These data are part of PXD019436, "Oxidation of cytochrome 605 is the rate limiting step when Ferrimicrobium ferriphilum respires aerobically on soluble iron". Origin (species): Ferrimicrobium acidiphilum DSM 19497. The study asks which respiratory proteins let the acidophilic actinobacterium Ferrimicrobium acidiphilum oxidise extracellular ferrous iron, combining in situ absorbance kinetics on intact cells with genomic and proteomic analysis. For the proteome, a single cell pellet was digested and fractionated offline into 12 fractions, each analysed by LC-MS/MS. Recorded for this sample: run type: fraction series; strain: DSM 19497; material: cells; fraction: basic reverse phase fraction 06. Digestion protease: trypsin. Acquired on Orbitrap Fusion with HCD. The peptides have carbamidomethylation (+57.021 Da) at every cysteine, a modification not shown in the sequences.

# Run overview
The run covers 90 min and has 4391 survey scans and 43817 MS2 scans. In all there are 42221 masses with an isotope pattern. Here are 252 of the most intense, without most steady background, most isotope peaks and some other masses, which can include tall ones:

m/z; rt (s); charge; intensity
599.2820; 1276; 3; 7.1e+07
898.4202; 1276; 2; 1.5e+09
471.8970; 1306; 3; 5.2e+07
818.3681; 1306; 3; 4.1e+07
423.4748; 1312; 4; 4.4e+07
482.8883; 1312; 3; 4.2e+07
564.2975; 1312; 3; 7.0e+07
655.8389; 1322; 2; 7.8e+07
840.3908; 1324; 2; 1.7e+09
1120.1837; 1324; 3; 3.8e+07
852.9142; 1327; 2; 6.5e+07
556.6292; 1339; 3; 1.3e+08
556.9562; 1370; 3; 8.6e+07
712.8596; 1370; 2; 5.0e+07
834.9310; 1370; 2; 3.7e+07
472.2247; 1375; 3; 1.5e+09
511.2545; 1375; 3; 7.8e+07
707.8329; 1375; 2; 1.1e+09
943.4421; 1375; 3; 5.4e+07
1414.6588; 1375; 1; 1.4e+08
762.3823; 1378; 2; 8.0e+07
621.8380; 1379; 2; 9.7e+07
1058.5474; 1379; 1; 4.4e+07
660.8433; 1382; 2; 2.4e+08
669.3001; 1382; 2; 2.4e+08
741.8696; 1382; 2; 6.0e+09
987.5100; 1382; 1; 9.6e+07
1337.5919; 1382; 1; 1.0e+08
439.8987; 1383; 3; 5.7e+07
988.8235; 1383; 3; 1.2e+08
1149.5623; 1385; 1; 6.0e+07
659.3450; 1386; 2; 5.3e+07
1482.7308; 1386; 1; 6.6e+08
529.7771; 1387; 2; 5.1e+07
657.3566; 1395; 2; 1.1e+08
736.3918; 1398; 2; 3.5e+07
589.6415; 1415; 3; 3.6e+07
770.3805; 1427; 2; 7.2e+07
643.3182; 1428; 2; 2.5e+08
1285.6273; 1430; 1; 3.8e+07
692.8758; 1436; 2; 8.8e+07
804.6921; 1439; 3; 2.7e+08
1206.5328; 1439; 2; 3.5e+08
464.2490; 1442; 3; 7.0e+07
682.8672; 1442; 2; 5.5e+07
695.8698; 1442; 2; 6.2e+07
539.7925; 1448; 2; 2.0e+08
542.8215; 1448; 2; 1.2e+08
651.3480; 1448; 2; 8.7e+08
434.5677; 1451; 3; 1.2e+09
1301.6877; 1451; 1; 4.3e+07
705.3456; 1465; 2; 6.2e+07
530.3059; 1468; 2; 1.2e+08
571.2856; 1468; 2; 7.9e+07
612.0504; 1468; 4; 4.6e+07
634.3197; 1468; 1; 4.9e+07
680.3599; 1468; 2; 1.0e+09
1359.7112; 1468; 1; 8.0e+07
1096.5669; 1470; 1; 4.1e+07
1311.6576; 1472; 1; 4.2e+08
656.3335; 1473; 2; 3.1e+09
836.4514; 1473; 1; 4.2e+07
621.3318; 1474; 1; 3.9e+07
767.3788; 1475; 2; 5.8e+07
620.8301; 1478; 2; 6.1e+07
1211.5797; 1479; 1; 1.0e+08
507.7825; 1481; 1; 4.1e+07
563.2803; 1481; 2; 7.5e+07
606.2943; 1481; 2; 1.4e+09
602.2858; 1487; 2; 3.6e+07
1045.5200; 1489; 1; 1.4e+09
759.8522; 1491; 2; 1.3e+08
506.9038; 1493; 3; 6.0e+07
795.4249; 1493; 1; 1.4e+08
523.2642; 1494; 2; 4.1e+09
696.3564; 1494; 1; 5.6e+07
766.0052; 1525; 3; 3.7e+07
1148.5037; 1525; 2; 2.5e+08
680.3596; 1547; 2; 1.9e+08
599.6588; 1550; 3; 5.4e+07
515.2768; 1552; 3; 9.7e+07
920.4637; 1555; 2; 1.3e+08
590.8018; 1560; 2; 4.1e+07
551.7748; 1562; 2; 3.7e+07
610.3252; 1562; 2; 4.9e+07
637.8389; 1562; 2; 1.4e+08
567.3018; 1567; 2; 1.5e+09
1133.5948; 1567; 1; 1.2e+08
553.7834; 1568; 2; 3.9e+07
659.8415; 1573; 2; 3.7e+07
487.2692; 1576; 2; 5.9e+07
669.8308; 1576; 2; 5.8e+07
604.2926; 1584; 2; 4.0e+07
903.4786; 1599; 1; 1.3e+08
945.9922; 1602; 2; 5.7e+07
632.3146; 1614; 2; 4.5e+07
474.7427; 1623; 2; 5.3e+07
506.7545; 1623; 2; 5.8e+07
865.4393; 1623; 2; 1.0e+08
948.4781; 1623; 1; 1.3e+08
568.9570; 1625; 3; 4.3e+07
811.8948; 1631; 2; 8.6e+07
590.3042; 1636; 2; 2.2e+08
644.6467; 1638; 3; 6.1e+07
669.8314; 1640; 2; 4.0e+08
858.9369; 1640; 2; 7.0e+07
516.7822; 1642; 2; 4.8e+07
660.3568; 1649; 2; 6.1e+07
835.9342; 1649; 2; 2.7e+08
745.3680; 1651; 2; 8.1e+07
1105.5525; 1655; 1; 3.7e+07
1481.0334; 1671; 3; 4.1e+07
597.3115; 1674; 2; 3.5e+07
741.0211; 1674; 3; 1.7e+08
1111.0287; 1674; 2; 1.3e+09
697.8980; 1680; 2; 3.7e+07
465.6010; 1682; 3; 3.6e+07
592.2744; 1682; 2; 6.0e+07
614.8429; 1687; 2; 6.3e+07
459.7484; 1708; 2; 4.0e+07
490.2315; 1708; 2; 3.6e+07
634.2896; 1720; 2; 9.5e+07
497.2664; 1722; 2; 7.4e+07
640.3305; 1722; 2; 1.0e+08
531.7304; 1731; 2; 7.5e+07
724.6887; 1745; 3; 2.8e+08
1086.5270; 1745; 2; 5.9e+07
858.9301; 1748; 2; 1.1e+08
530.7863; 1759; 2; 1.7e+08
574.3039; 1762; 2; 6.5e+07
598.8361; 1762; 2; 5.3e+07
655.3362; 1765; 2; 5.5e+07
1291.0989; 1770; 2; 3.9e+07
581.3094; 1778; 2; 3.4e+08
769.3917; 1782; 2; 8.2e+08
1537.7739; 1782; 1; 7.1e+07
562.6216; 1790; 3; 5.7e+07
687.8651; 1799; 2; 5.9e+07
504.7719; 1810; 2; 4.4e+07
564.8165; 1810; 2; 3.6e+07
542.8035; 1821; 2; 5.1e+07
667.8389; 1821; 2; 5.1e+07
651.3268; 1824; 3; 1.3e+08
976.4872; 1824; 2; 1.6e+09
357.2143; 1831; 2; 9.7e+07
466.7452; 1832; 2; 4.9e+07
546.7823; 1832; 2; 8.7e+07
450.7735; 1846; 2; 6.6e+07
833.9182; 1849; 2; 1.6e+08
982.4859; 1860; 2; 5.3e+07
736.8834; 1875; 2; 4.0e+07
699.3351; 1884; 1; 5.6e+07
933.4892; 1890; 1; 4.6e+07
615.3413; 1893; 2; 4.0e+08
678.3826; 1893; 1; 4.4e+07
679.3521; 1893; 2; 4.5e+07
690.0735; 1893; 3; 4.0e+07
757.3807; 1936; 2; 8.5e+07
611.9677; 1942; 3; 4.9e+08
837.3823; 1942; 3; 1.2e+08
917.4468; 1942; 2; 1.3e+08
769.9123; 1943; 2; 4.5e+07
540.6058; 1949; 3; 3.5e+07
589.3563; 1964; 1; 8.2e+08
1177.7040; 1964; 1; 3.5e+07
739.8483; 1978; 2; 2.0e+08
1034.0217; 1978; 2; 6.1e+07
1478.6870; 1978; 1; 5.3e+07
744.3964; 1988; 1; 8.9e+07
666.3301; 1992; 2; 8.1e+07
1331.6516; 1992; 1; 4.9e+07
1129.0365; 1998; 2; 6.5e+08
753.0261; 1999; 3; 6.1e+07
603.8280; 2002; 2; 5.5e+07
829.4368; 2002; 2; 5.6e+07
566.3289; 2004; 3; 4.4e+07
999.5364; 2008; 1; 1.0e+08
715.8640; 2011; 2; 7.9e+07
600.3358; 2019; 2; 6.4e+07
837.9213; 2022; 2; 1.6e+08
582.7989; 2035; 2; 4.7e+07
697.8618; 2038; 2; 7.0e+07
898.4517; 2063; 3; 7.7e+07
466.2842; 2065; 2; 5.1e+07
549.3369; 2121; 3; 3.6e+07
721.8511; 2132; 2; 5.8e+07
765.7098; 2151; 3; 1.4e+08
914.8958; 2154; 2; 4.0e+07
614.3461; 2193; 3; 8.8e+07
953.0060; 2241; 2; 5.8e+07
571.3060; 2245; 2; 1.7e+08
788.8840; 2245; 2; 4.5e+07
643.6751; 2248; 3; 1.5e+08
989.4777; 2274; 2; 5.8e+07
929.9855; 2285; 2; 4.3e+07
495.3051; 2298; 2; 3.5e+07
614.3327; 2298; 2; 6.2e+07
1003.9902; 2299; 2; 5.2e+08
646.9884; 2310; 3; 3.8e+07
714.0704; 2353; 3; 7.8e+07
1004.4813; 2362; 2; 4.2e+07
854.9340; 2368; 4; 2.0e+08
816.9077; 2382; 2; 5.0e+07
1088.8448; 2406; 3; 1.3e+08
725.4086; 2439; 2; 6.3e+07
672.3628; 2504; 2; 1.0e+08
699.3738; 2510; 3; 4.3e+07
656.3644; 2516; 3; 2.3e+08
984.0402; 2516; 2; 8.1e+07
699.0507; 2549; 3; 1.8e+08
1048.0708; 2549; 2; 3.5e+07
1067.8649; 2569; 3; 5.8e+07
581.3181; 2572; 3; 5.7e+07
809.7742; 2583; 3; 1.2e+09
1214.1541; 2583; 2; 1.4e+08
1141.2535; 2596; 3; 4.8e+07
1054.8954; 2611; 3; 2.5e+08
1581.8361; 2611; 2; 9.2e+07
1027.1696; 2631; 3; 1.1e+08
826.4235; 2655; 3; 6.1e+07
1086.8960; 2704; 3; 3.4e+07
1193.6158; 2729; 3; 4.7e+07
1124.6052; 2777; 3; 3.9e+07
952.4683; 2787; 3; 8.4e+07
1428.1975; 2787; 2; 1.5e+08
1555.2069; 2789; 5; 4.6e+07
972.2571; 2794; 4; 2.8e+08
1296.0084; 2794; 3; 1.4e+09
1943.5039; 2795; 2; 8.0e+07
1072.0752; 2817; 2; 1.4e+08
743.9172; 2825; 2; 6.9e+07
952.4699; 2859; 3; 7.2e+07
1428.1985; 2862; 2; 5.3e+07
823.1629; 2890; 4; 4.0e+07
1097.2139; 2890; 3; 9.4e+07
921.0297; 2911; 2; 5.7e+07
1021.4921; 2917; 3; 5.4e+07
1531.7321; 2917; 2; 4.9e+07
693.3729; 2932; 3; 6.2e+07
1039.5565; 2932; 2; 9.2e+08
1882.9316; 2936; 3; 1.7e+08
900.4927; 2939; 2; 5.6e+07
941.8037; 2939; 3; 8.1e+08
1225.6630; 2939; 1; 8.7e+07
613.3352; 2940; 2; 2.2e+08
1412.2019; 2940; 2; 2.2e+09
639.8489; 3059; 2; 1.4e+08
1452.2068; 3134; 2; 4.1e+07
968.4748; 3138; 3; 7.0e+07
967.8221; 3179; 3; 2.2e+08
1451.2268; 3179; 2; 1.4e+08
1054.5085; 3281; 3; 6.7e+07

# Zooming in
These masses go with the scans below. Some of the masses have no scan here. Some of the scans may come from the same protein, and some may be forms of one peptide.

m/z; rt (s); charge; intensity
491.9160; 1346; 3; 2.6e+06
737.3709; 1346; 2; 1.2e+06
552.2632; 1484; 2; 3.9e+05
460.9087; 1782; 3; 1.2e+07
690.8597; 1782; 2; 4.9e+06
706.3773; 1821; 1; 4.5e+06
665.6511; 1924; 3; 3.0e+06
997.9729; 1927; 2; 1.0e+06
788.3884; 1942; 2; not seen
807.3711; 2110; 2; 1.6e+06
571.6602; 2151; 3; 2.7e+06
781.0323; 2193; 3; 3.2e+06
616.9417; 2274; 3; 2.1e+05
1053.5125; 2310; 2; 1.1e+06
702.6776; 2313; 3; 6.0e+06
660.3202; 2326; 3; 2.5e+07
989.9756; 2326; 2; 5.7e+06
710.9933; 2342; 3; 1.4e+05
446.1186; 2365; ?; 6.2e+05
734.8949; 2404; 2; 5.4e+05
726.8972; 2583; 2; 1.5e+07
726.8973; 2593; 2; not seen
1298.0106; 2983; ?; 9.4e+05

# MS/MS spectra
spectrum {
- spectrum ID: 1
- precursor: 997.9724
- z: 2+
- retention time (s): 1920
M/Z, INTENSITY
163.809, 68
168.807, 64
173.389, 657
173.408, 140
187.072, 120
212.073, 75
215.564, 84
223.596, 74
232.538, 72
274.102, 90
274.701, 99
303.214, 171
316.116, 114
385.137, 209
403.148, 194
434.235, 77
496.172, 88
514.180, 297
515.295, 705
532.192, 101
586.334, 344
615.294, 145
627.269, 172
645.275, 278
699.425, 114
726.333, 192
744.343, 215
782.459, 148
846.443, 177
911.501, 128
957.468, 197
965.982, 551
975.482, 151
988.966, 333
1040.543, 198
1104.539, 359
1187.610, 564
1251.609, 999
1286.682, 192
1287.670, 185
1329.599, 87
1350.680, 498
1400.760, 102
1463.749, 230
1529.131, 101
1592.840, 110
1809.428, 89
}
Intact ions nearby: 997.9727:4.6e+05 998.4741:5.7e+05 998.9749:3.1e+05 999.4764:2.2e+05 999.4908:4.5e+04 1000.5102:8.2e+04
Call: ESGEELVFEEM(ox)LAPDRK
Confidence in the match: high, 99%
What each peak is: 303.214 is y2; 515.295 is y4; 586.334 is y5; 699.425 is y6; 846.443 is y7; 975.482 is y8; 1104.539 is y9; 1251.609 is y10; 1350.680 is y11; 1463.749 is y12; 274.102 is b3; 403.148 is b4; 532.192 is b5; 645.275 is b6; 744.343 is b7; 782.459 is y7-CH4SO; 911.501 is y8-CH4SO; 1040.543 is y9-CH4SO; 1187.610 is y10-CH4SO; 1286.682 is y11-CH4SO; 385.137 is b4-H2O; 514.180 is b5-H2O; 627.269 is b6-H2O; 726.333 is b7-H2O; 965.982 is p-CH4SO++; 988.966 is p-H2O++; 187.072 is int GE; 316.116 is int GEE

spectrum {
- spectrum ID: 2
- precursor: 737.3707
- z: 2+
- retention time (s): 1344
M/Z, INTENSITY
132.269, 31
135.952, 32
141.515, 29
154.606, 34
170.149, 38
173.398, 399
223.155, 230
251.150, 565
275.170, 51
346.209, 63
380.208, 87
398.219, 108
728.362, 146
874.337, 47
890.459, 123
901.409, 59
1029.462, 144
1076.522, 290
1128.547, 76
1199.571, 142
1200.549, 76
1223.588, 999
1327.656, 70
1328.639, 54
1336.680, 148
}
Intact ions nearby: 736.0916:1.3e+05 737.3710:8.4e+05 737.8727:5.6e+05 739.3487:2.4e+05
Call: HLFGETSEQVAQK
Confidence in the match: high, 99%
What each peak is: 275.170 is y2; 346.209 is y3; 890.459 is y8; 1076.522 is y10; 1223.588 is y11; 1336.680 is y12; 251.150 is b2; 398.219 is b3; 901.409 is b8; 1029.462 is b9; 1128.547 is b10; 1199.571 is b11; 380.208 is b3-H2O; 223.155 is a2; 728.362 is p-H2O++

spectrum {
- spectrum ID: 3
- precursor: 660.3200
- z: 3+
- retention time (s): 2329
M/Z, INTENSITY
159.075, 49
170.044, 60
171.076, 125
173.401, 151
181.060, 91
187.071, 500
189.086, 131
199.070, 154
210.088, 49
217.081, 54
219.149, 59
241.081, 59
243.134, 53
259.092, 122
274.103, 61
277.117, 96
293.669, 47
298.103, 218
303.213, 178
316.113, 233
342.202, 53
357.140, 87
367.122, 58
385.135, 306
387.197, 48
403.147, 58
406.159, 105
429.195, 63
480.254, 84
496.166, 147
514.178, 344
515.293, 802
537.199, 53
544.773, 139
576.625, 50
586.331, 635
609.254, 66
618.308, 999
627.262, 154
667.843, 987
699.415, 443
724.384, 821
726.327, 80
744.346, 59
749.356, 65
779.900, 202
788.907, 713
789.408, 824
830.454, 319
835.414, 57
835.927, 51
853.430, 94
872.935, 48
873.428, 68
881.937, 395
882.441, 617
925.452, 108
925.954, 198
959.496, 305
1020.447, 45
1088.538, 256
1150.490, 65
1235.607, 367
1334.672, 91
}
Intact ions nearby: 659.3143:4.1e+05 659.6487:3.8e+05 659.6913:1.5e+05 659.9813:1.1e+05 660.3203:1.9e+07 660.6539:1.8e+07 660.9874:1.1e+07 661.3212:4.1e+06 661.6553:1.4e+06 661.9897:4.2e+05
Compared with scan 1, this peptide measures about 15.99 Da lighter. Shared peaks include scan 1's b3, b4, b7, y2, y4, y5 and y6. Moved by the same mass: that scan's y7 to 830.454, y8 to 959.496, y9 to 1088.538, y10 to 1235.607, y11 to 1334.672.
Call: ESGEELVFEEMLAPDRK
Confidence in the match: high, 99%
What each peak is: 303.213 is y2; 515.293 is y4; 586.331 is y5; 293.669 is y5++; 699.415 is y6; 830.454 is y7; 959.496 is y8; 480.254 is y8++; 1088.538 is y9; 544.773 is y9++; 1235.607 is y10; 618.308 is y10++; 1334.672 is y11; 667.843 is y11++; 724.384 is y12++; 788.907 is y13++; 853.430 is y14++; 881.937 is y15++; 925.452 is y16++; 217.081 is b2; 274.103 is b3; 403.147 is b4; 744.346 is b7; 1020.447 is b9; 779.900 is y13-H2O++; 872.935 is y15-H2O++; 873.428 is y15-NH3++; 199.070 is b2-H2O; 385.135 is b4-H2O; 514.178 is b5-H2O; 627.262 is b6-H2O; 726.327 is b7-H2O; 189.086 is a2; 159.075 is int GE-CO; 187.071 is int GE; 241.081 is int EE-H2O; 243.134 is int EL; 259.092 is int EE; 277.117 is int FE; 298.103 is int GEE-H2O; 316.113 is int GEE; 342.202 is int ELV; 406.159 is int FEE; 429.195 is int GEEL; 537.199 is int FEEM; 789.408 is y13++ 13C; 882.441 is y15++ 13C; 925.954 is y16++ 13C

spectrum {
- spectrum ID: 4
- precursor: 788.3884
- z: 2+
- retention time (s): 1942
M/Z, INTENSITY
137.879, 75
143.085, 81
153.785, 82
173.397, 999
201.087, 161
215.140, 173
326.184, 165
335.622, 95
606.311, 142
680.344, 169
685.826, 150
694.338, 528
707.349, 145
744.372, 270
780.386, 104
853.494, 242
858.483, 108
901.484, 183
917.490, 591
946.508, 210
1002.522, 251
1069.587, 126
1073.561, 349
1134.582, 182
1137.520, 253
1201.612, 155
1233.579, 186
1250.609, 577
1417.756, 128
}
Call: ELAETDPLTGLM(ox)NR
Confidence in the match: low, 60%
What each peak is: 606.311 is y5; 707.349 is y6; 917.490 is y8; 853.494 is y8-CH4SO; 215.140 is a2

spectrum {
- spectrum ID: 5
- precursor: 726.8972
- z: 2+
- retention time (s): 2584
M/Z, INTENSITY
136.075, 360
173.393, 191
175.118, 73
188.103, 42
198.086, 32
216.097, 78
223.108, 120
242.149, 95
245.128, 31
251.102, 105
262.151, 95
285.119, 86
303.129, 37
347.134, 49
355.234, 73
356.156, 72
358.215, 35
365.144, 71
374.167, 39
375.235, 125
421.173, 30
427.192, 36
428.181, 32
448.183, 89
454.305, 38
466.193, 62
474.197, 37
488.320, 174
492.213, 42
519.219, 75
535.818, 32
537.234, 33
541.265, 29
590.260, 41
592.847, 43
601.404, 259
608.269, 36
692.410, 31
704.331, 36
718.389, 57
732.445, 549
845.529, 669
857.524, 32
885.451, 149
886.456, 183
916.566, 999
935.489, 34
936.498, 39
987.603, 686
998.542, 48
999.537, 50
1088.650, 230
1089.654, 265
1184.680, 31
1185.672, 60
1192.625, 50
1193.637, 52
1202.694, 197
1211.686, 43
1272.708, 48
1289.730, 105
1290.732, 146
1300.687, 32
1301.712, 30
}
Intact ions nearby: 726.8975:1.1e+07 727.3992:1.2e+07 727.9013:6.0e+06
Call: YSNTAALMLLLSR
Confidence in the match: high, 99%
What each peak is: 175.118 is y1; 262.151 is y2; 375.235 is y3; 488.320 is y4; 601.404 is y5; 732.445 is y6; 845.529 is y7; 916.566 is y8; 987.603 is y9; 1088.650 is y10; 1202.694 is y11; 1289.730 is y12; 251.102 is b2; 365.144 is b3; 466.193 is b4; 537.234 is b5; 608.269 is b6; 535.818 is y10-H2O++; 1184.680 is y11-H2O; 1185.672 is y11-NH3; 592.847 is y11-H2O++; 1272.708 is y12-NH3; 347.134 is b3-H2O; 448.183 is b4-H2O; 519.219 is b5-H2O; 590.260 is b6-H2O; 704.331 is b7-NH3; 223.108 is a2; 718.389 is p-NH3++; 188.103 is int NT-CO; 198.086 is int NT-H2O; 216.097 is int NT; 285.119 is int SNT-H2O; 303.129 is int SNT; 358.215 is int LML; 374.167 is int SNTA; 136.075 is Y immonium; 1089.654 is y10 13C; 1290.732 is y12 13C

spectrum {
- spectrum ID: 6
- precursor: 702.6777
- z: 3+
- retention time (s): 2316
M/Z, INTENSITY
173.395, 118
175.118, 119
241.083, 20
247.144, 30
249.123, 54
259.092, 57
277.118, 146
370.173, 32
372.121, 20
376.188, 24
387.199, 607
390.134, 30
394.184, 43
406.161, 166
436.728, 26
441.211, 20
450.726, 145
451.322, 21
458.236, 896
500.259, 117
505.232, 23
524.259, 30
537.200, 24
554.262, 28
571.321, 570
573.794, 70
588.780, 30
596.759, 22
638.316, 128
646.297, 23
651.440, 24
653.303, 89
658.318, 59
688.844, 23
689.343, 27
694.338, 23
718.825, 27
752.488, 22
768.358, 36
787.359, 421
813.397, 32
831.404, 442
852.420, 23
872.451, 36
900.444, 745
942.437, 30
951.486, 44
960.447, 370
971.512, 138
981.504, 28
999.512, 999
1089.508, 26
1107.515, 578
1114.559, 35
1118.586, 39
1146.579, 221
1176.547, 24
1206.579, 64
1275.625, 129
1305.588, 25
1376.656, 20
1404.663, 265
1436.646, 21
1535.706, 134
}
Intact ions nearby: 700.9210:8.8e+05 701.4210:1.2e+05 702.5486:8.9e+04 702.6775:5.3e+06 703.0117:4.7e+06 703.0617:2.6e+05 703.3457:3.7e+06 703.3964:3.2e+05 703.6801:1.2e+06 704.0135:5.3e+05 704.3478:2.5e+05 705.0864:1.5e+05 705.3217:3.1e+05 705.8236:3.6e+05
Call: VRESGEELVFEEMLAPDR
Confidence in the match: high, 99%
What each peak is: 175.118 is y1; 387.199 is y3; 458.236 is y4; 571.321 is y5; 831.404 is y7; 960.447 is y8; 1107.515 is y9; 554.262 is y9++; 1206.579 is y10; 658.318 is b6; 787.359 is b7; 394.184 is b7++; 900.444 is b8; 450.726 is b8++; 999.512 is b9; 500.259 is b9++; 1146.579 is b10; 573.794 is b10++; 1275.625 is b11; 638.316 is b11++; 1404.663 is b12; 1535.706 is b13; 768.358 is b13++; 370.173 is y3-NH3; 441.211 is y4-NH3; 813.397 is y7-H2O; 942.437 is y8-H2O; 1089.508 is y9-H2O; 981.504 is b9-H2O; 872.451 is a8; 971.512 is a9; 1118.586 is a10; 241.083 is int EE-H2O; 247.144 is int VF; 249.123 is int FE-CO; 259.092 is int EE; 277.118 is int FE; 372.121 is int EEM-H2O; 376.188 is int VFE; 390.134 is int EEM; 406.161 is int FEE; 505.232 is int VFEE; 537.200 is int FEEM

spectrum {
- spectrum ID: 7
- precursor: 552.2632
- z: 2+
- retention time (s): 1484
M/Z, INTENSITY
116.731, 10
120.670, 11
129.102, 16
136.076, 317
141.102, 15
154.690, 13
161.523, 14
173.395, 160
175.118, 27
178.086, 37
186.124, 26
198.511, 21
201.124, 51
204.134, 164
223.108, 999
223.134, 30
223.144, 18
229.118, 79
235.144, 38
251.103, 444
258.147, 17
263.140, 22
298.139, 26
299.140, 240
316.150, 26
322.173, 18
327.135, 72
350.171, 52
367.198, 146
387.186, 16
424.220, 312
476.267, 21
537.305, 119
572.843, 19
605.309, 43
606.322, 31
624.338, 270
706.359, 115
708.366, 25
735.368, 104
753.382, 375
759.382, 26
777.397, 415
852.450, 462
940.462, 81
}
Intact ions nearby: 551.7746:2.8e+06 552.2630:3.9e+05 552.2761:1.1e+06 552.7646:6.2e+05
Call: YYATEMAVR
Confidence in the match: high, 99%
What each peak is: 175.118 is y1; 476.267 is y4; 605.309 is y5; 706.359 is y6; 777.397 is y7; 940.462 is y8; 327.135 is b2; 759.382 is y7-H2O; 299.140 is a2; 136.076 is Y immonium

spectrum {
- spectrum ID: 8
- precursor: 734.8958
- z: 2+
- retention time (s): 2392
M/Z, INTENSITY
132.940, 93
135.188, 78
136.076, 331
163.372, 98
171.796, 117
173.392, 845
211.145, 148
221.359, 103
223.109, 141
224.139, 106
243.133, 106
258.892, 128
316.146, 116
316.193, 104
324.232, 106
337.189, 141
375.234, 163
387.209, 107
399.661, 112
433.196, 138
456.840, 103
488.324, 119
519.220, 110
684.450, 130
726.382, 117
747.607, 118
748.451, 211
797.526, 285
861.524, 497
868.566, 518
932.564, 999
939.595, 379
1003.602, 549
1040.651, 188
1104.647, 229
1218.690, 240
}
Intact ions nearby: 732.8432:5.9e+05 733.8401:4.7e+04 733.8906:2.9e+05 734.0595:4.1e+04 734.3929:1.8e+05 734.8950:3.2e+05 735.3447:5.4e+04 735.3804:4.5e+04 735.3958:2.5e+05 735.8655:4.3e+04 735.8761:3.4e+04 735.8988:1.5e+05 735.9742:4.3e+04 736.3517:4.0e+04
Compared with scan 5, this peptide measures about 16.00 Da heavier. The peaks in common include scan 5's y3 and y4. Moved by the same mass: that scan's y6 to 748.451, y7 to 861.524, y8 to 932.564, y9 to 1003.602, y10 to 1104.647.
Call: YSNTAALM(ox)LLLSR
Confidence in the match: high, 99%
What each peak is: 375.234 is y3; 488.324 is y4; 748.451 is y6; 861.524 is y7; 932.564 is y8; 1003.602 is y9; 1104.647 is y10; 1218.690 is y11; 797.526 is y7-CH4SO; 868.566 is y8-CH4SO; 1040.651 is y10-CH4SO; 519.220 is b5-H2O; 223.109 is a2; 726.382 is p-NH3++; 136.076 is Y immonium

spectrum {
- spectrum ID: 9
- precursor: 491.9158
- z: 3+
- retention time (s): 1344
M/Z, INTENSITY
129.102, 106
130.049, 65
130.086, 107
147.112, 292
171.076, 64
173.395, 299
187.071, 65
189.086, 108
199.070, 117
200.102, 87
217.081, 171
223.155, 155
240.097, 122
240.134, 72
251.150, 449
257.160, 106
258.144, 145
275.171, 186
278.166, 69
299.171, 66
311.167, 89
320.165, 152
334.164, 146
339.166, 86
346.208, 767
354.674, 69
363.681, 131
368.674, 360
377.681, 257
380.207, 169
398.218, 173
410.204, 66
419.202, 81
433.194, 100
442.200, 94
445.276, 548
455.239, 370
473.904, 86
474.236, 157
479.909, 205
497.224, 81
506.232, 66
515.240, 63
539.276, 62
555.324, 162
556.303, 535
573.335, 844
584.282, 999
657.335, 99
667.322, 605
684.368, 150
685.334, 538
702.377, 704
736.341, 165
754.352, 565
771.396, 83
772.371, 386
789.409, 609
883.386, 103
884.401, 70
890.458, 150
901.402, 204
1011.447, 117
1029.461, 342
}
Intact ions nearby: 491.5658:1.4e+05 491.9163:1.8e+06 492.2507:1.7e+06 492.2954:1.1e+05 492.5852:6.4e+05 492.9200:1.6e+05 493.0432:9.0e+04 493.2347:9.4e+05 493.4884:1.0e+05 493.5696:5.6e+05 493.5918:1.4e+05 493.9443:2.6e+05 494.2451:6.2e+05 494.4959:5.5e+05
Same neutral mass as scan 2, at another charge and at about the same time. Shared peaks include that scan's b2, b3, b8, b9, y2, y3 and y8.
Call: HLFGETSEQVAQK
Confidence in the match: high, 99%
What each peak is: 147.112 is y1; 275.171 is y2; 346.208 is y3; 445.276 is y4; 573.335 is y5; 702.377 is y6; 789.409 is y7; 890.458 is y8; 251.150 is b2; 398.218 is b3; 455.239 is b4; 584.282 is b5; 685.334 is b6; 901.402 is b8; 1029.461 is b9; 515.240 is b9++; 129.102 is y1-H2O; 130.086 is y1-NH3; 257.160 is y2-H2O; 258.144 is y2-NH3; 556.303 is y5-NH3; 684.368 is y6-H2O; 771.396 is y7-H2O; 380.207 is b3-H2O; 667.322 is b6-H2O; 334.164 is b6-H2O++; 754.352 is b7-H2O; 377.681 is b7-H2O++; 883.386 is b8-H2O; 442.200 is b8-H2O++; 1011.447 is b9-H2O; 506.232 is b9-H2O++; 223.155 is a2; 657.335 is a6; 171.076 is int TS-H2O; 187.071 is int GE; 189.086 is int TS; 199.070 is int SE-H2O; 200.102 is int AQ; 217.081 is int SE; 299.171 is int QVA

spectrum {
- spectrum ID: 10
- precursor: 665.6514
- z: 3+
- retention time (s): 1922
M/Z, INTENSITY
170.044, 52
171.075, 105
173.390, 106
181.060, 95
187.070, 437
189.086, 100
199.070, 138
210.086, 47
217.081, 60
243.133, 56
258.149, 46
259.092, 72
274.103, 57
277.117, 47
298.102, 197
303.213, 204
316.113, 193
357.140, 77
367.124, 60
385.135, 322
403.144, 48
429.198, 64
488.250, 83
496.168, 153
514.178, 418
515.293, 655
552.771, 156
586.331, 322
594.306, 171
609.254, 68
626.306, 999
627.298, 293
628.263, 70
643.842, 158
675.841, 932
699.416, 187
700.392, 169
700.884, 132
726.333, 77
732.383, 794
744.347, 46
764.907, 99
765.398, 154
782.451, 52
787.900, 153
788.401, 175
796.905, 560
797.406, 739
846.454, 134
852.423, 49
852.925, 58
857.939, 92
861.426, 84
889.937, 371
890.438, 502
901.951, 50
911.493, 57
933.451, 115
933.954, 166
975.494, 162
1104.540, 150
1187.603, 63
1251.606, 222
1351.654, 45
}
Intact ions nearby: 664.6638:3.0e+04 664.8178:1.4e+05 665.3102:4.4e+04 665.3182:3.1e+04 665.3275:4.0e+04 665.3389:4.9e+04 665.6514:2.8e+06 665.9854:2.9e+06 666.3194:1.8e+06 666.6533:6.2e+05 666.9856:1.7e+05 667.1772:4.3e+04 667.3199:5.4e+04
The same neutral mass as scan 1, in a different charge state and at about the same time. Recurring here: scan 1's y2, y4, y5, y6, y7, y8, y9 and y10.
Call: ESGEELVFEEM(ox)LAPDRK
Confidence in the match: high, 99%
What each peak is: 303.213 is y2; 515.293 is y4; 258.149 is y4++; 586.331 is y5; 699.416 is y6; 846.454 is y7; 975.494 is y8; 488.250 is y8++; 1104.540 is y9; 552.771 is y9++; 1251.606 is y10; 626.306 is y10++; 675.841 is y11++; 732.383 is y12++; 796.905 is y13++; 861.426 is y14++; 889.937 is y15++; 933.451 is y16++; 217.081 is b2; 274.103 is b3; 403.144 is b4; 744.347 is b7; 782.451 is y7-CH4SO; 911.493 is y8-CH4SO; 1187.603 is y10-CH4SO; 594.306 is y10-CH4SO++; 643.842 is y11-CH4SO++; 764.907 is y13-CH4SO++; 787.900 is y13-H2O++; 852.423 is y14-H2O++; 857.939 is y15-CH4SO++; 199.070 is b2-H2O; 385.135 is b4-H2O; 514.178 is b5-H2O; 726.333 is b7-H2O; 189.086 is a2; 187.070 is int GE; 243.133 is int EL; 259.092 is int EE; 277.117 is int FE; 298.102 is int GEE-H2O; 316.113 is int GEE; 429.198 is int GEEL; 788.401 is y13-H2O++ 13C; 797.406 is y13++ 13C; 852.925 is y14-H2O++ 13C; 890.438 is y15++ 13C; 933.954 is y16++ 13C

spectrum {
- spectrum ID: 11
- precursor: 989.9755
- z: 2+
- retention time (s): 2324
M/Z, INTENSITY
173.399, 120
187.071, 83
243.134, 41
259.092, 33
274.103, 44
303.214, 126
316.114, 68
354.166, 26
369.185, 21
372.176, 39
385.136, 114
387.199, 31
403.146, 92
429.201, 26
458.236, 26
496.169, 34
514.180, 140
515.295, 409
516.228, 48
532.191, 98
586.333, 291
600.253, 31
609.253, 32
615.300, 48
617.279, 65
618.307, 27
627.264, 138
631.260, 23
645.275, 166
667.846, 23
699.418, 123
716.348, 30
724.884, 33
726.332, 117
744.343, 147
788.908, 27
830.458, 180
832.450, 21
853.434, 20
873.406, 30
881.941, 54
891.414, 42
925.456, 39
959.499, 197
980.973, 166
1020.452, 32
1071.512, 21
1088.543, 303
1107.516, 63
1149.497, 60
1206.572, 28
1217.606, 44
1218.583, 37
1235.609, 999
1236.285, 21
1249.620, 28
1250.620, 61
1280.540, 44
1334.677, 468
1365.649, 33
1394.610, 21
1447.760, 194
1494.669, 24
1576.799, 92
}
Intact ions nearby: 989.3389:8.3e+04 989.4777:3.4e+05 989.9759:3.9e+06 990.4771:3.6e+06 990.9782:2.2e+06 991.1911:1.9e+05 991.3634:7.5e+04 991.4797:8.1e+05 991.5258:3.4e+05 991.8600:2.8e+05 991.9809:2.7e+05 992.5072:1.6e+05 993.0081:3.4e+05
The same neutral mass as scan 3, in a different charge state and at about the same time. Shared peaks include that scan's y10, y10++, y11, y11++, y13++, y14++, y15++ and y16++.
Call: ESGEELVFEEMLAPDRK
Confidence in the match: high, 99%
What each peak is: 303.214 is y2; 515.295 is y4; 586.333 is y5; 699.418 is y6; 830.458 is y7; 959.499 is y8; 1088.543 is y9; 1235.609 is y10; 618.307 is y10++; 1334.677 is y11; 667.846 is y11++; 1447.760 is y12; 1576.799 is y13; 788.908 is y13++; 853.434 is y14++; 881.941 is y15++; 925.456 is y16++; 274.103 is b3; 403.146 is b4; 532.191 is b5; 645.275 is b6; 744.343 is b7; 891.414 is b8; 1020.452 is b9; 1149.497 is b10; 1280.540 is b11; 1071.512 is y9-NH3; 1217.606 is y10-H2O; 1218.583 is y10-NH3; 385.136 is b4-H2O; 514.180 is b5-H2O; 627.264 is b6-H2O; 726.332 is b7-H2O; 873.406 is b8-H2O; 617.279 is a6; 716.348 is a7; 980.973 is p-H2O++; 187.071 is int GE; 243.134 is int EL; 259.092 is int EE; 316.114 is int GEE; 354.166 is int EEL-H2O; 372.176 is int EEL; 429.201 is int GEEL

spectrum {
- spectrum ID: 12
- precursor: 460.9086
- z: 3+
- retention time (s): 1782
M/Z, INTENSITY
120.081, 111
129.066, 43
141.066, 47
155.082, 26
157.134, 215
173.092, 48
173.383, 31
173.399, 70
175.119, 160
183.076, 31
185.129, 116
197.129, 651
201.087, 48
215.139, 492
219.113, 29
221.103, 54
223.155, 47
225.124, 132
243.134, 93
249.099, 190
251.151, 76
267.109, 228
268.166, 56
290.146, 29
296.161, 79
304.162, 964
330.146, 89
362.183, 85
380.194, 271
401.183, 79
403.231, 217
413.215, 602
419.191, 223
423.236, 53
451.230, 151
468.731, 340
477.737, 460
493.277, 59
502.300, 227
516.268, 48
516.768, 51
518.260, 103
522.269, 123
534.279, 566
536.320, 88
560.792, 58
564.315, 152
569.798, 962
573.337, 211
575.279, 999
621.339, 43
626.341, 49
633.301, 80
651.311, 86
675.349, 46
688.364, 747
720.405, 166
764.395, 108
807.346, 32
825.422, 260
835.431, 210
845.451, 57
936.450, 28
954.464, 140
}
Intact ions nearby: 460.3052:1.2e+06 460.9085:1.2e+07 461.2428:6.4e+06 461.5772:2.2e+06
Call: ELALEHLGVDER
Confidence in the match: high, 99%
What each peak is: 175.119 is y1; 304.162 is y2; 419.191 is y3; 518.260 is y4; 575.279 is y5; 688.364 is y6; 825.422 is y7; 413.215 is y7++; 954.464 is y8; 477.737 is y8++; 534.279 is y9++; 569.798 is y10++; 626.341 is y11++; 243.134 is b2; 401.183 is y3-H2O; 936.450 is y8-H2O; 468.731 is y8-H2O++; 560.792 is y10-H2O++; 225.124 is b2-H2O; 296.161 is b3-H2O; 675.349 is b6-H2O; 845.451 is b8-H2O; 215.139 is a2; 157.134 is int LA-CO; 185.129 is int LA; 223.155 is int HL-CO; 249.099 is int EH-H2O; 251.151 is int HL; 267.109 is int EH; 362.183 is int LEH-H2O; 380.194 is int LEH; 451.230 is int ALEH; 493.277 is int LEHL
Likely also present: EAFAVLDR (2+, m/z 460.75): 201.087 is b2; 290.146 is y2; 403.231 is y3; 502.300 is y4; 573.337 is y5; 720.405 is y6

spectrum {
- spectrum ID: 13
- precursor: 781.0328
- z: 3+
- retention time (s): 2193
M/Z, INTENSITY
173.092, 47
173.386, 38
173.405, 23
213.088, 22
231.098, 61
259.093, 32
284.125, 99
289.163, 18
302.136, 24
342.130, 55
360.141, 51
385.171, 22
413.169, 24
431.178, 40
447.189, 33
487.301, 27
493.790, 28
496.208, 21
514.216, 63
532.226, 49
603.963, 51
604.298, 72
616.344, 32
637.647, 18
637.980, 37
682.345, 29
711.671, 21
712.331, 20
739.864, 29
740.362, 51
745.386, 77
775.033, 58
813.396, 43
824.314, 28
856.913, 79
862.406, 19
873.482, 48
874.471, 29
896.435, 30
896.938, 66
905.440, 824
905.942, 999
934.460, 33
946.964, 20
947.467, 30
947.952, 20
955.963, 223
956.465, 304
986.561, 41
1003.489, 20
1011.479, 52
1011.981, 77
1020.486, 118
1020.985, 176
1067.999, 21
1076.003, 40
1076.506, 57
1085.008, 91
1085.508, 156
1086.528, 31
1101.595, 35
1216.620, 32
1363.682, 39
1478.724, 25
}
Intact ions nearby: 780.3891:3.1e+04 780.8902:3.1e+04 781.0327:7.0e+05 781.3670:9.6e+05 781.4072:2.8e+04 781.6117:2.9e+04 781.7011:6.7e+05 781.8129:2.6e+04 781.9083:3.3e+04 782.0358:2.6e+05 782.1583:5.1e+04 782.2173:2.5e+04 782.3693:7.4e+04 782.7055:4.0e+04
Call: ATQ(deam)ETPSFDFDDLKQ(deam)EVVNR
Confidence in the match: high, 99%
What each peak is: 289.163 is y2; 487.301 is y4; 616.344 is y5; 745.386 is y6; 873.482 is y7; 986.561 is y8; 493.790 is y8++; 1101.595 is y9; 1216.620 is y10; 1363.682 is y11; 682.345 is y11++; 1478.724 is y12; 739.864 is y12++; 813.396 is y13++; 856.913 is y14++; 905.440 is y15++; 955.963 is y16++; 1020.486 is y17++; 1085.008 is y18++; 173.092 is b2; 302.136 is b3; 431.178 is b4; 532.226 is b5; 896.435 is y15-H2O++; 946.964 is y16-H2O++; 1011.479 is y17-H2O++; 1076.003 is y18-H2O++; 284.125 is b3-H2O; 413.169 is b4-H2O; 514.216 is b5-H2O; 775.033 is p-H2O+++; 213.088 is int TQ(deam)-H2O; 231.098 is int TQ(deam); 259.093 is int Q(deam)E; 342.130 is int TQ(deam)E-H2O; 360.141 is int TQ(deam)E; 447.189 is int PSFD; 905.942 is y15++ 13C; 947.467 is y16-H2O++ 13C; 956.465 is y16++ 13C; 1011.981 is y17-H2O++ 13C; 1020.985 is y17++ 13C; 1076.506 is y18-H2O++ 13C; 1085.508 is y18++ 13C

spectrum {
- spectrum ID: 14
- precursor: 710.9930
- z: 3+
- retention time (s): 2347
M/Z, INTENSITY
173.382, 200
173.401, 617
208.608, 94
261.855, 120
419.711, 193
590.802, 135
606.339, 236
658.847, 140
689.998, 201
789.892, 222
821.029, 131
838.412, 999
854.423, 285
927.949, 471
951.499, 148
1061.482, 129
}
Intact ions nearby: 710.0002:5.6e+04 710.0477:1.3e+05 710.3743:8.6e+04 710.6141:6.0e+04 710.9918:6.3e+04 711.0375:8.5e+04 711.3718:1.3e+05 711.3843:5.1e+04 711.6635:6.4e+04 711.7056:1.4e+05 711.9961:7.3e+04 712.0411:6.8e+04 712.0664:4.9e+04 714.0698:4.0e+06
Call: M(ox)EFEFDEDLAQ(deam)LRDTVR
Confidence in the match: medium, 75%
What each peak is: 658.847 is y11++; 789.892 is y13++; 854.423 is y14++; 927.949 is y15++

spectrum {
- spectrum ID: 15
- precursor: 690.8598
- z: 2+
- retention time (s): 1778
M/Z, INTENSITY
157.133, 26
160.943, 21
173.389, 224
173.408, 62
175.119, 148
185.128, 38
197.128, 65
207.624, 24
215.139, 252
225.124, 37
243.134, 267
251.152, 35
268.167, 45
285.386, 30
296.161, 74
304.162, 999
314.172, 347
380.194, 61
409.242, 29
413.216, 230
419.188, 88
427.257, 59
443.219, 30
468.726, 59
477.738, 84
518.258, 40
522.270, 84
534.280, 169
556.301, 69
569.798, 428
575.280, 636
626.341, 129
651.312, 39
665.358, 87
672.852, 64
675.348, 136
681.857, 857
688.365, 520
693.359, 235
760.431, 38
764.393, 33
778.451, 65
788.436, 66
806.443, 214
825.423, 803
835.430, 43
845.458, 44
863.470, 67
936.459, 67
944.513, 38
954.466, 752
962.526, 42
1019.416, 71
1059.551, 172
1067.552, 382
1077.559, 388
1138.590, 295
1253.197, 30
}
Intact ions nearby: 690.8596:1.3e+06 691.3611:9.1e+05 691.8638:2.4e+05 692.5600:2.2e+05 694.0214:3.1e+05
Same neutral mass as scan 12, in a different charge state and at about the same time. The peaks in common include scan 12's y6, y7, y7++, y8, y8++, y9++, y10++ and y11++.
Call: ELALEHLGVDER
Confidence in the match: high, 99%
What each peak is: 175.119 is y1; 304.162 is y2; 419.188 is y3; 518.258 is y4; 575.280 is y5; 688.365 is y6; 825.423 is y7; 413.216 is y7++; 954.466 is y8; 477.738 is y8++; 1067.552 is y9; 534.280 is y9++; 1138.590 is y10; 569.798 is y10++; 626.341 is y11++; 243.134 is b2; 314.172 is b3; 427.257 is b4; 556.301 is b5; 693.359 is b6; 806.443 is b7; 863.470 is b8; 962.526 is b9; 1077.559 is b10; 936.459 is y8-H2O; 225.124 is b2-H2O; 296.161 is b3-H2O; 409.242 is b4-H2O; 675.348 is b6-H2O; 788.436 is b7-H2O; 845.458 is b8-H2O; 1059.551 is b10-H2O; 215.139 is a2; 778.451 is a7; 681.857 is p-H2O++; 157.133 is int LA-CO; 185.128 is int LA; 251.152 is int HL; 380.194 is int LEH

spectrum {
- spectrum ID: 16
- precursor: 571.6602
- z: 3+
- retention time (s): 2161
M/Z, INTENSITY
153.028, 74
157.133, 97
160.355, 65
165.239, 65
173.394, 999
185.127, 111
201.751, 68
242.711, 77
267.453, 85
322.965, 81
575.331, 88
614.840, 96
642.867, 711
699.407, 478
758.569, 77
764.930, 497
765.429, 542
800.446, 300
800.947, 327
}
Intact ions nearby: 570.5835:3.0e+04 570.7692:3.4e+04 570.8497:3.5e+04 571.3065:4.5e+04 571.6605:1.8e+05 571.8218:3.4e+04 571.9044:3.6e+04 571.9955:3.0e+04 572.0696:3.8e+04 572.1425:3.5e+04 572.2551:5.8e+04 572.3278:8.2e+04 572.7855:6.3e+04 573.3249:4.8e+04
Call: LAMLGLNSMRPIVAAR
Confidence in the match: fairly high, 90%
What each peak is: 642.867 is y12++; 699.407 is y13++; 764.930 is y14++; 185.127 is b2; 800.446 is b8; 157.133 is a2; 765.429 is y14++ 13C

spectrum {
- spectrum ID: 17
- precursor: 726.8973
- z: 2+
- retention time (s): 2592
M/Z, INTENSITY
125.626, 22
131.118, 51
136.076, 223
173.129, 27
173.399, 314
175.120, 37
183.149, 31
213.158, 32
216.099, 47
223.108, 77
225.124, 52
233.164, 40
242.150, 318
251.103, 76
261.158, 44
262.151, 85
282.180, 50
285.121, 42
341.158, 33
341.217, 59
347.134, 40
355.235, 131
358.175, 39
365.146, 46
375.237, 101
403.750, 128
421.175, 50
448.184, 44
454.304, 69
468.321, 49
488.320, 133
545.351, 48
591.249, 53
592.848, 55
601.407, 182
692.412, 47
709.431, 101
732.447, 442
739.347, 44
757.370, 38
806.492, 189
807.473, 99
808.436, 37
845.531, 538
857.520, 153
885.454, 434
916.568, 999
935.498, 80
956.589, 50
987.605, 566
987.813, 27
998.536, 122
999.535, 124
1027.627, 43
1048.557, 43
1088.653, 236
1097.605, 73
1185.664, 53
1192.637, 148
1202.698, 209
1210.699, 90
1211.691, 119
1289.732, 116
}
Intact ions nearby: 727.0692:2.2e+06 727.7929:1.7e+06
Same precursor as scan 5 and at about the same time. Recurring here: scan 5's y5, y6, y7, y8, y9, y10, y11 and y12.
Call: YSNTAALMLLLSR
Confidence in the match: high, 99%
What each peak is: 175.120 is y1; 262.151 is y2; 375.237 is y3; 488.320 is y4; 601.407 is y5; 732.447 is y6; 845.531 is y7; 916.568 is y8; 987.605 is y9; 1088.653 is y10; 1202.698 is y11; 1289.732 is y12; 251.103 is b2; 365.146 is b3; 1185.664 is y11-NH3; 592.848 is y11-H2O++; 347.134 is b3-H2O; 448.184 is b4-H2O; 591.249 is b6-NH3; 223.108 is a2; 216.099 is int NT; 358.175 is int NTAA; 136.076 is Y immonium

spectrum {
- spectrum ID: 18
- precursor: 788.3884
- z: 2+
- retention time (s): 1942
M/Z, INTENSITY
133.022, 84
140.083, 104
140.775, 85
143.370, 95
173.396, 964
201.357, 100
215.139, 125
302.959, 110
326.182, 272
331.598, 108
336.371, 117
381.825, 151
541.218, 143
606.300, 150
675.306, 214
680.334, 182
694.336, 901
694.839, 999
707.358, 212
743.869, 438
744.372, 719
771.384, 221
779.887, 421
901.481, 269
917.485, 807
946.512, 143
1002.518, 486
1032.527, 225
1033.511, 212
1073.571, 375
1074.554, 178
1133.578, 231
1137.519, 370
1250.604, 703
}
Call: ELAETDPLTGLM(ox)NR
Confidence in the match: fairly high, 90%
What each peak is: 606.300 is y5; 707.358 is y6; 917.485 is y8; 1032.527 is y9; 1133.578 is y10; 215.139 is a2; 779.887 is p-NH3++

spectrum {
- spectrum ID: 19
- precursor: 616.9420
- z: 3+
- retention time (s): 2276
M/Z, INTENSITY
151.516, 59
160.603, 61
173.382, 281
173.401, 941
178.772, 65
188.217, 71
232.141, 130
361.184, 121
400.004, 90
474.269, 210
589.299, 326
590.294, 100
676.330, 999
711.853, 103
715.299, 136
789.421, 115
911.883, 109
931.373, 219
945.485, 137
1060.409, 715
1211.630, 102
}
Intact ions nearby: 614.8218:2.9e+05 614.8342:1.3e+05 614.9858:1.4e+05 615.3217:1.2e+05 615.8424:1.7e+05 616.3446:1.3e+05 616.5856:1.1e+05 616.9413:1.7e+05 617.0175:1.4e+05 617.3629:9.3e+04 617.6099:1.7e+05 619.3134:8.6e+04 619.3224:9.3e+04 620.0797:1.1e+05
Call: MDMHTVTDELSDLEGR
Confidence in the match: high, 99%
What each peak is: 232.141 is y2; 361.184 is y3; 474.269 is y4; 589.299 is y5; 676.330 is y6; 789.421 is y7; 715.299 is b6; 931.373 is b8; 1060.409 is b9

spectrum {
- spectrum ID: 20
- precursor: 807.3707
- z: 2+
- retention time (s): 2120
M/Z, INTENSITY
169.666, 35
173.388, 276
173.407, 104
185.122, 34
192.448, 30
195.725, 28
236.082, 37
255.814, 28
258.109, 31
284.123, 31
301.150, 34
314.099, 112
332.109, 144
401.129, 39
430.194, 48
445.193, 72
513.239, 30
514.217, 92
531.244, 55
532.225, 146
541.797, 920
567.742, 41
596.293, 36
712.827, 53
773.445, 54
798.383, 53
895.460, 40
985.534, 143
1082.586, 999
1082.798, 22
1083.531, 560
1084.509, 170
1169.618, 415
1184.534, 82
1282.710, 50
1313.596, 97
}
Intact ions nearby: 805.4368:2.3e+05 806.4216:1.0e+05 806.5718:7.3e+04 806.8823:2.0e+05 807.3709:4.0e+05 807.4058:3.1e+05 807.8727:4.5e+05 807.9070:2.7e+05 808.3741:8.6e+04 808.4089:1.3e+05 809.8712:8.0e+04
Call: ATQETPSFDFDDLK
Confidence in the match: low, 60%
What each peak is: 1184.534 is y10; 1313.596 is y11; 301.150 is b3; 430.194 is b4; 531.244 is b5; 712.827 is y12-NH3++; 284.123 is b3-NH3; 513.239 is b5-H2O; 514.217 is b5-NH3

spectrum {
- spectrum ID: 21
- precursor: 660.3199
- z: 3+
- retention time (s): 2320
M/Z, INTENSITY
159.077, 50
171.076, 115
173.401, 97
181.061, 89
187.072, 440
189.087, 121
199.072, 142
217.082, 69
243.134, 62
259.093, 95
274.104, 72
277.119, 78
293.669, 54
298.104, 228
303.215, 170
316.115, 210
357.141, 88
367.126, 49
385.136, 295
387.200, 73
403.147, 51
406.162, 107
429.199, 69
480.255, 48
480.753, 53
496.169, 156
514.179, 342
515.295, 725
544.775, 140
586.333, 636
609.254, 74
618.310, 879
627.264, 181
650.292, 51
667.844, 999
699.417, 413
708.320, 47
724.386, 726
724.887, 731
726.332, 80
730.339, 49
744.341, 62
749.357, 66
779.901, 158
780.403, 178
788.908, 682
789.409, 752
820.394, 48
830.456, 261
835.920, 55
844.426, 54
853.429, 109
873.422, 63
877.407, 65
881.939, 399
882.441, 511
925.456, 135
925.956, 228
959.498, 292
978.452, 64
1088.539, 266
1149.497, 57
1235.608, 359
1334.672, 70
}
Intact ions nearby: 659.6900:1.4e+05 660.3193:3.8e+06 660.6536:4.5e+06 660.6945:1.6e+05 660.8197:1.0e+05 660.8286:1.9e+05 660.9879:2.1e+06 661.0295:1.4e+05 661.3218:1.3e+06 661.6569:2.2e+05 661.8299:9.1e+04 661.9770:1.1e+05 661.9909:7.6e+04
The same precursor as scan 3 and at about the same time. The peaks in common include that scan's y10++, y11, y11++, y12++, y13++, y14++, y15++ and y16++.
Call: ESGEELVFEEMLAPDRK
Confidence in the match: high, 99%
What each peak is: 303.215 is y2; 515.295 is y4; 586.333 is y5; 293.669 is y5++; 699.417 is y6; 830.456 is y7; 959.498 is y8; 480.255 is y8++; 1088.539 is y9; 544.775 is y9++; 1235.608 is y10; 618.310 is y10++; 1334.672 is y11; 667.844 is y11++; 724.386 is y12++; 788.908 is y13++; 853.429 is y14++; 881.939 is y15++; 925.456 is y16++; 217.082 is b2; 274.104 is b3; 403.147 is b4; 744.341 is b7; 1149.497 is b10; 779.901 is y13-H2O++; 844.426 is y14-H2O++; 873.422 is y15-NH3++; 199.072 is b2-H2O; 385.136 is b4-H2O; 514.179 is b5-H2O; 627.264 is b6-H2O; 726.332 is b7-H2O; 189.087 is a2; 159.077 is int GE-CO; 187.072 is int GE; 243.134 is int EL; 259.093 is int EE; 277.119 is int FE; 298.104 is int GEE-H2O; 316.115 is int GEE; 406.162 is int FEE; 429.199 is int GEEL; 480.753 is y8++ 13C; 724.887 is y12++ 13C; 780.403 is y13-H2O++ 13C; 789.409 is y13++ 13C; 882.441 is y15++ 13C; 925.956 is y16++ 13C
Likely also present: DLLTFEVDPDR (2+, m/z 660.33): 387.200 is y3; 730.339 is y6; 877.407 is y7; 978.452 is y8

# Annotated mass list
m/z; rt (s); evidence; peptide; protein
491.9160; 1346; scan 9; HLFGETSEQVAQK; tpiA
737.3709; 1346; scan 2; HLFGETSEQVAQK; tpiA
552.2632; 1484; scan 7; YYATEMAVR; mmgC3
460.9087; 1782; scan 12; ELALEHLGVDER; khpB
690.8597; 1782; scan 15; ELALEHLGVDER; khpB
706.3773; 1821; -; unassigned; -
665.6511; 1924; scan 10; ESGEELVFEEM(ox)LAPDRK; khpB
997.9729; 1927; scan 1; ESGEELVFEEM(ox)LAPDRK; khpB
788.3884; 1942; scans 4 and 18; ELAETDPLTGLM(ox)NR; cph22
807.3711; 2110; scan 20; ATQETPSFDFDDLK (uncertain); Uncharacterized protein (A0A0D8FY44), if the peptide is right
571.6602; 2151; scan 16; LAMLGLNSMRPIVAAR; mmgC3
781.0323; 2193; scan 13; ATQ(deam)ETPSFDFDDLKQ(deam)EVVNR; Uncharacterized protein (A0A0D8FY44)
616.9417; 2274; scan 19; MDMHTVTDELSDLEGR; cph22
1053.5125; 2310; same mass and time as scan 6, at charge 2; VRESGEELVFEEMLAPDR; khpB
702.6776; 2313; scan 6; VRESGEELVFEEMLAPDR; khpB
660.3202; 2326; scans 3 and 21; ESGEELVFEEMLAPDRK; khpB
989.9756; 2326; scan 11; ESGEELVFEEMLAPDRK; khpB
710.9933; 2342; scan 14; M(ox)EFEFDEDLAQ(deam)LRDTVR (uncertain); mmgC3, if the peptide is right
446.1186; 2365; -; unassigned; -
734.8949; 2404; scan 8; YSNTAALM(ox)LLLSR; mmgC3
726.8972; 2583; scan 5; YSNTAALMLLLSR; mmgC3
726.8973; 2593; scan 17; YSNTAALMLLLSR; mmgC3
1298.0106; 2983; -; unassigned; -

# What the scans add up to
- Scans 1, 3, 6, 10, 11, 12, 15 and 21: 3 peptides of RNA-binding protein KhpB (khpB, A0A0D8FT43). These scans cover residues 16-27 and 229-247 of its 295 residues.
- Scans 5, 7, 8, 16 and 17: 3 peptides of Acyl-CoA dehydrogenase (mmgC3, A0A0D8FUZ2). These scans cover residues 79-91, 237-252 and 327-335 of its 391 residues. Scan 14 may belong here too.
- Scans 18 and 19: 2 peptides of Phytochrome-like protein cph2 (cph22, A0A0D8FT54). These scans cover residues 1-16 and 389-402 of its 561 residues. Scan 4 may belong here too.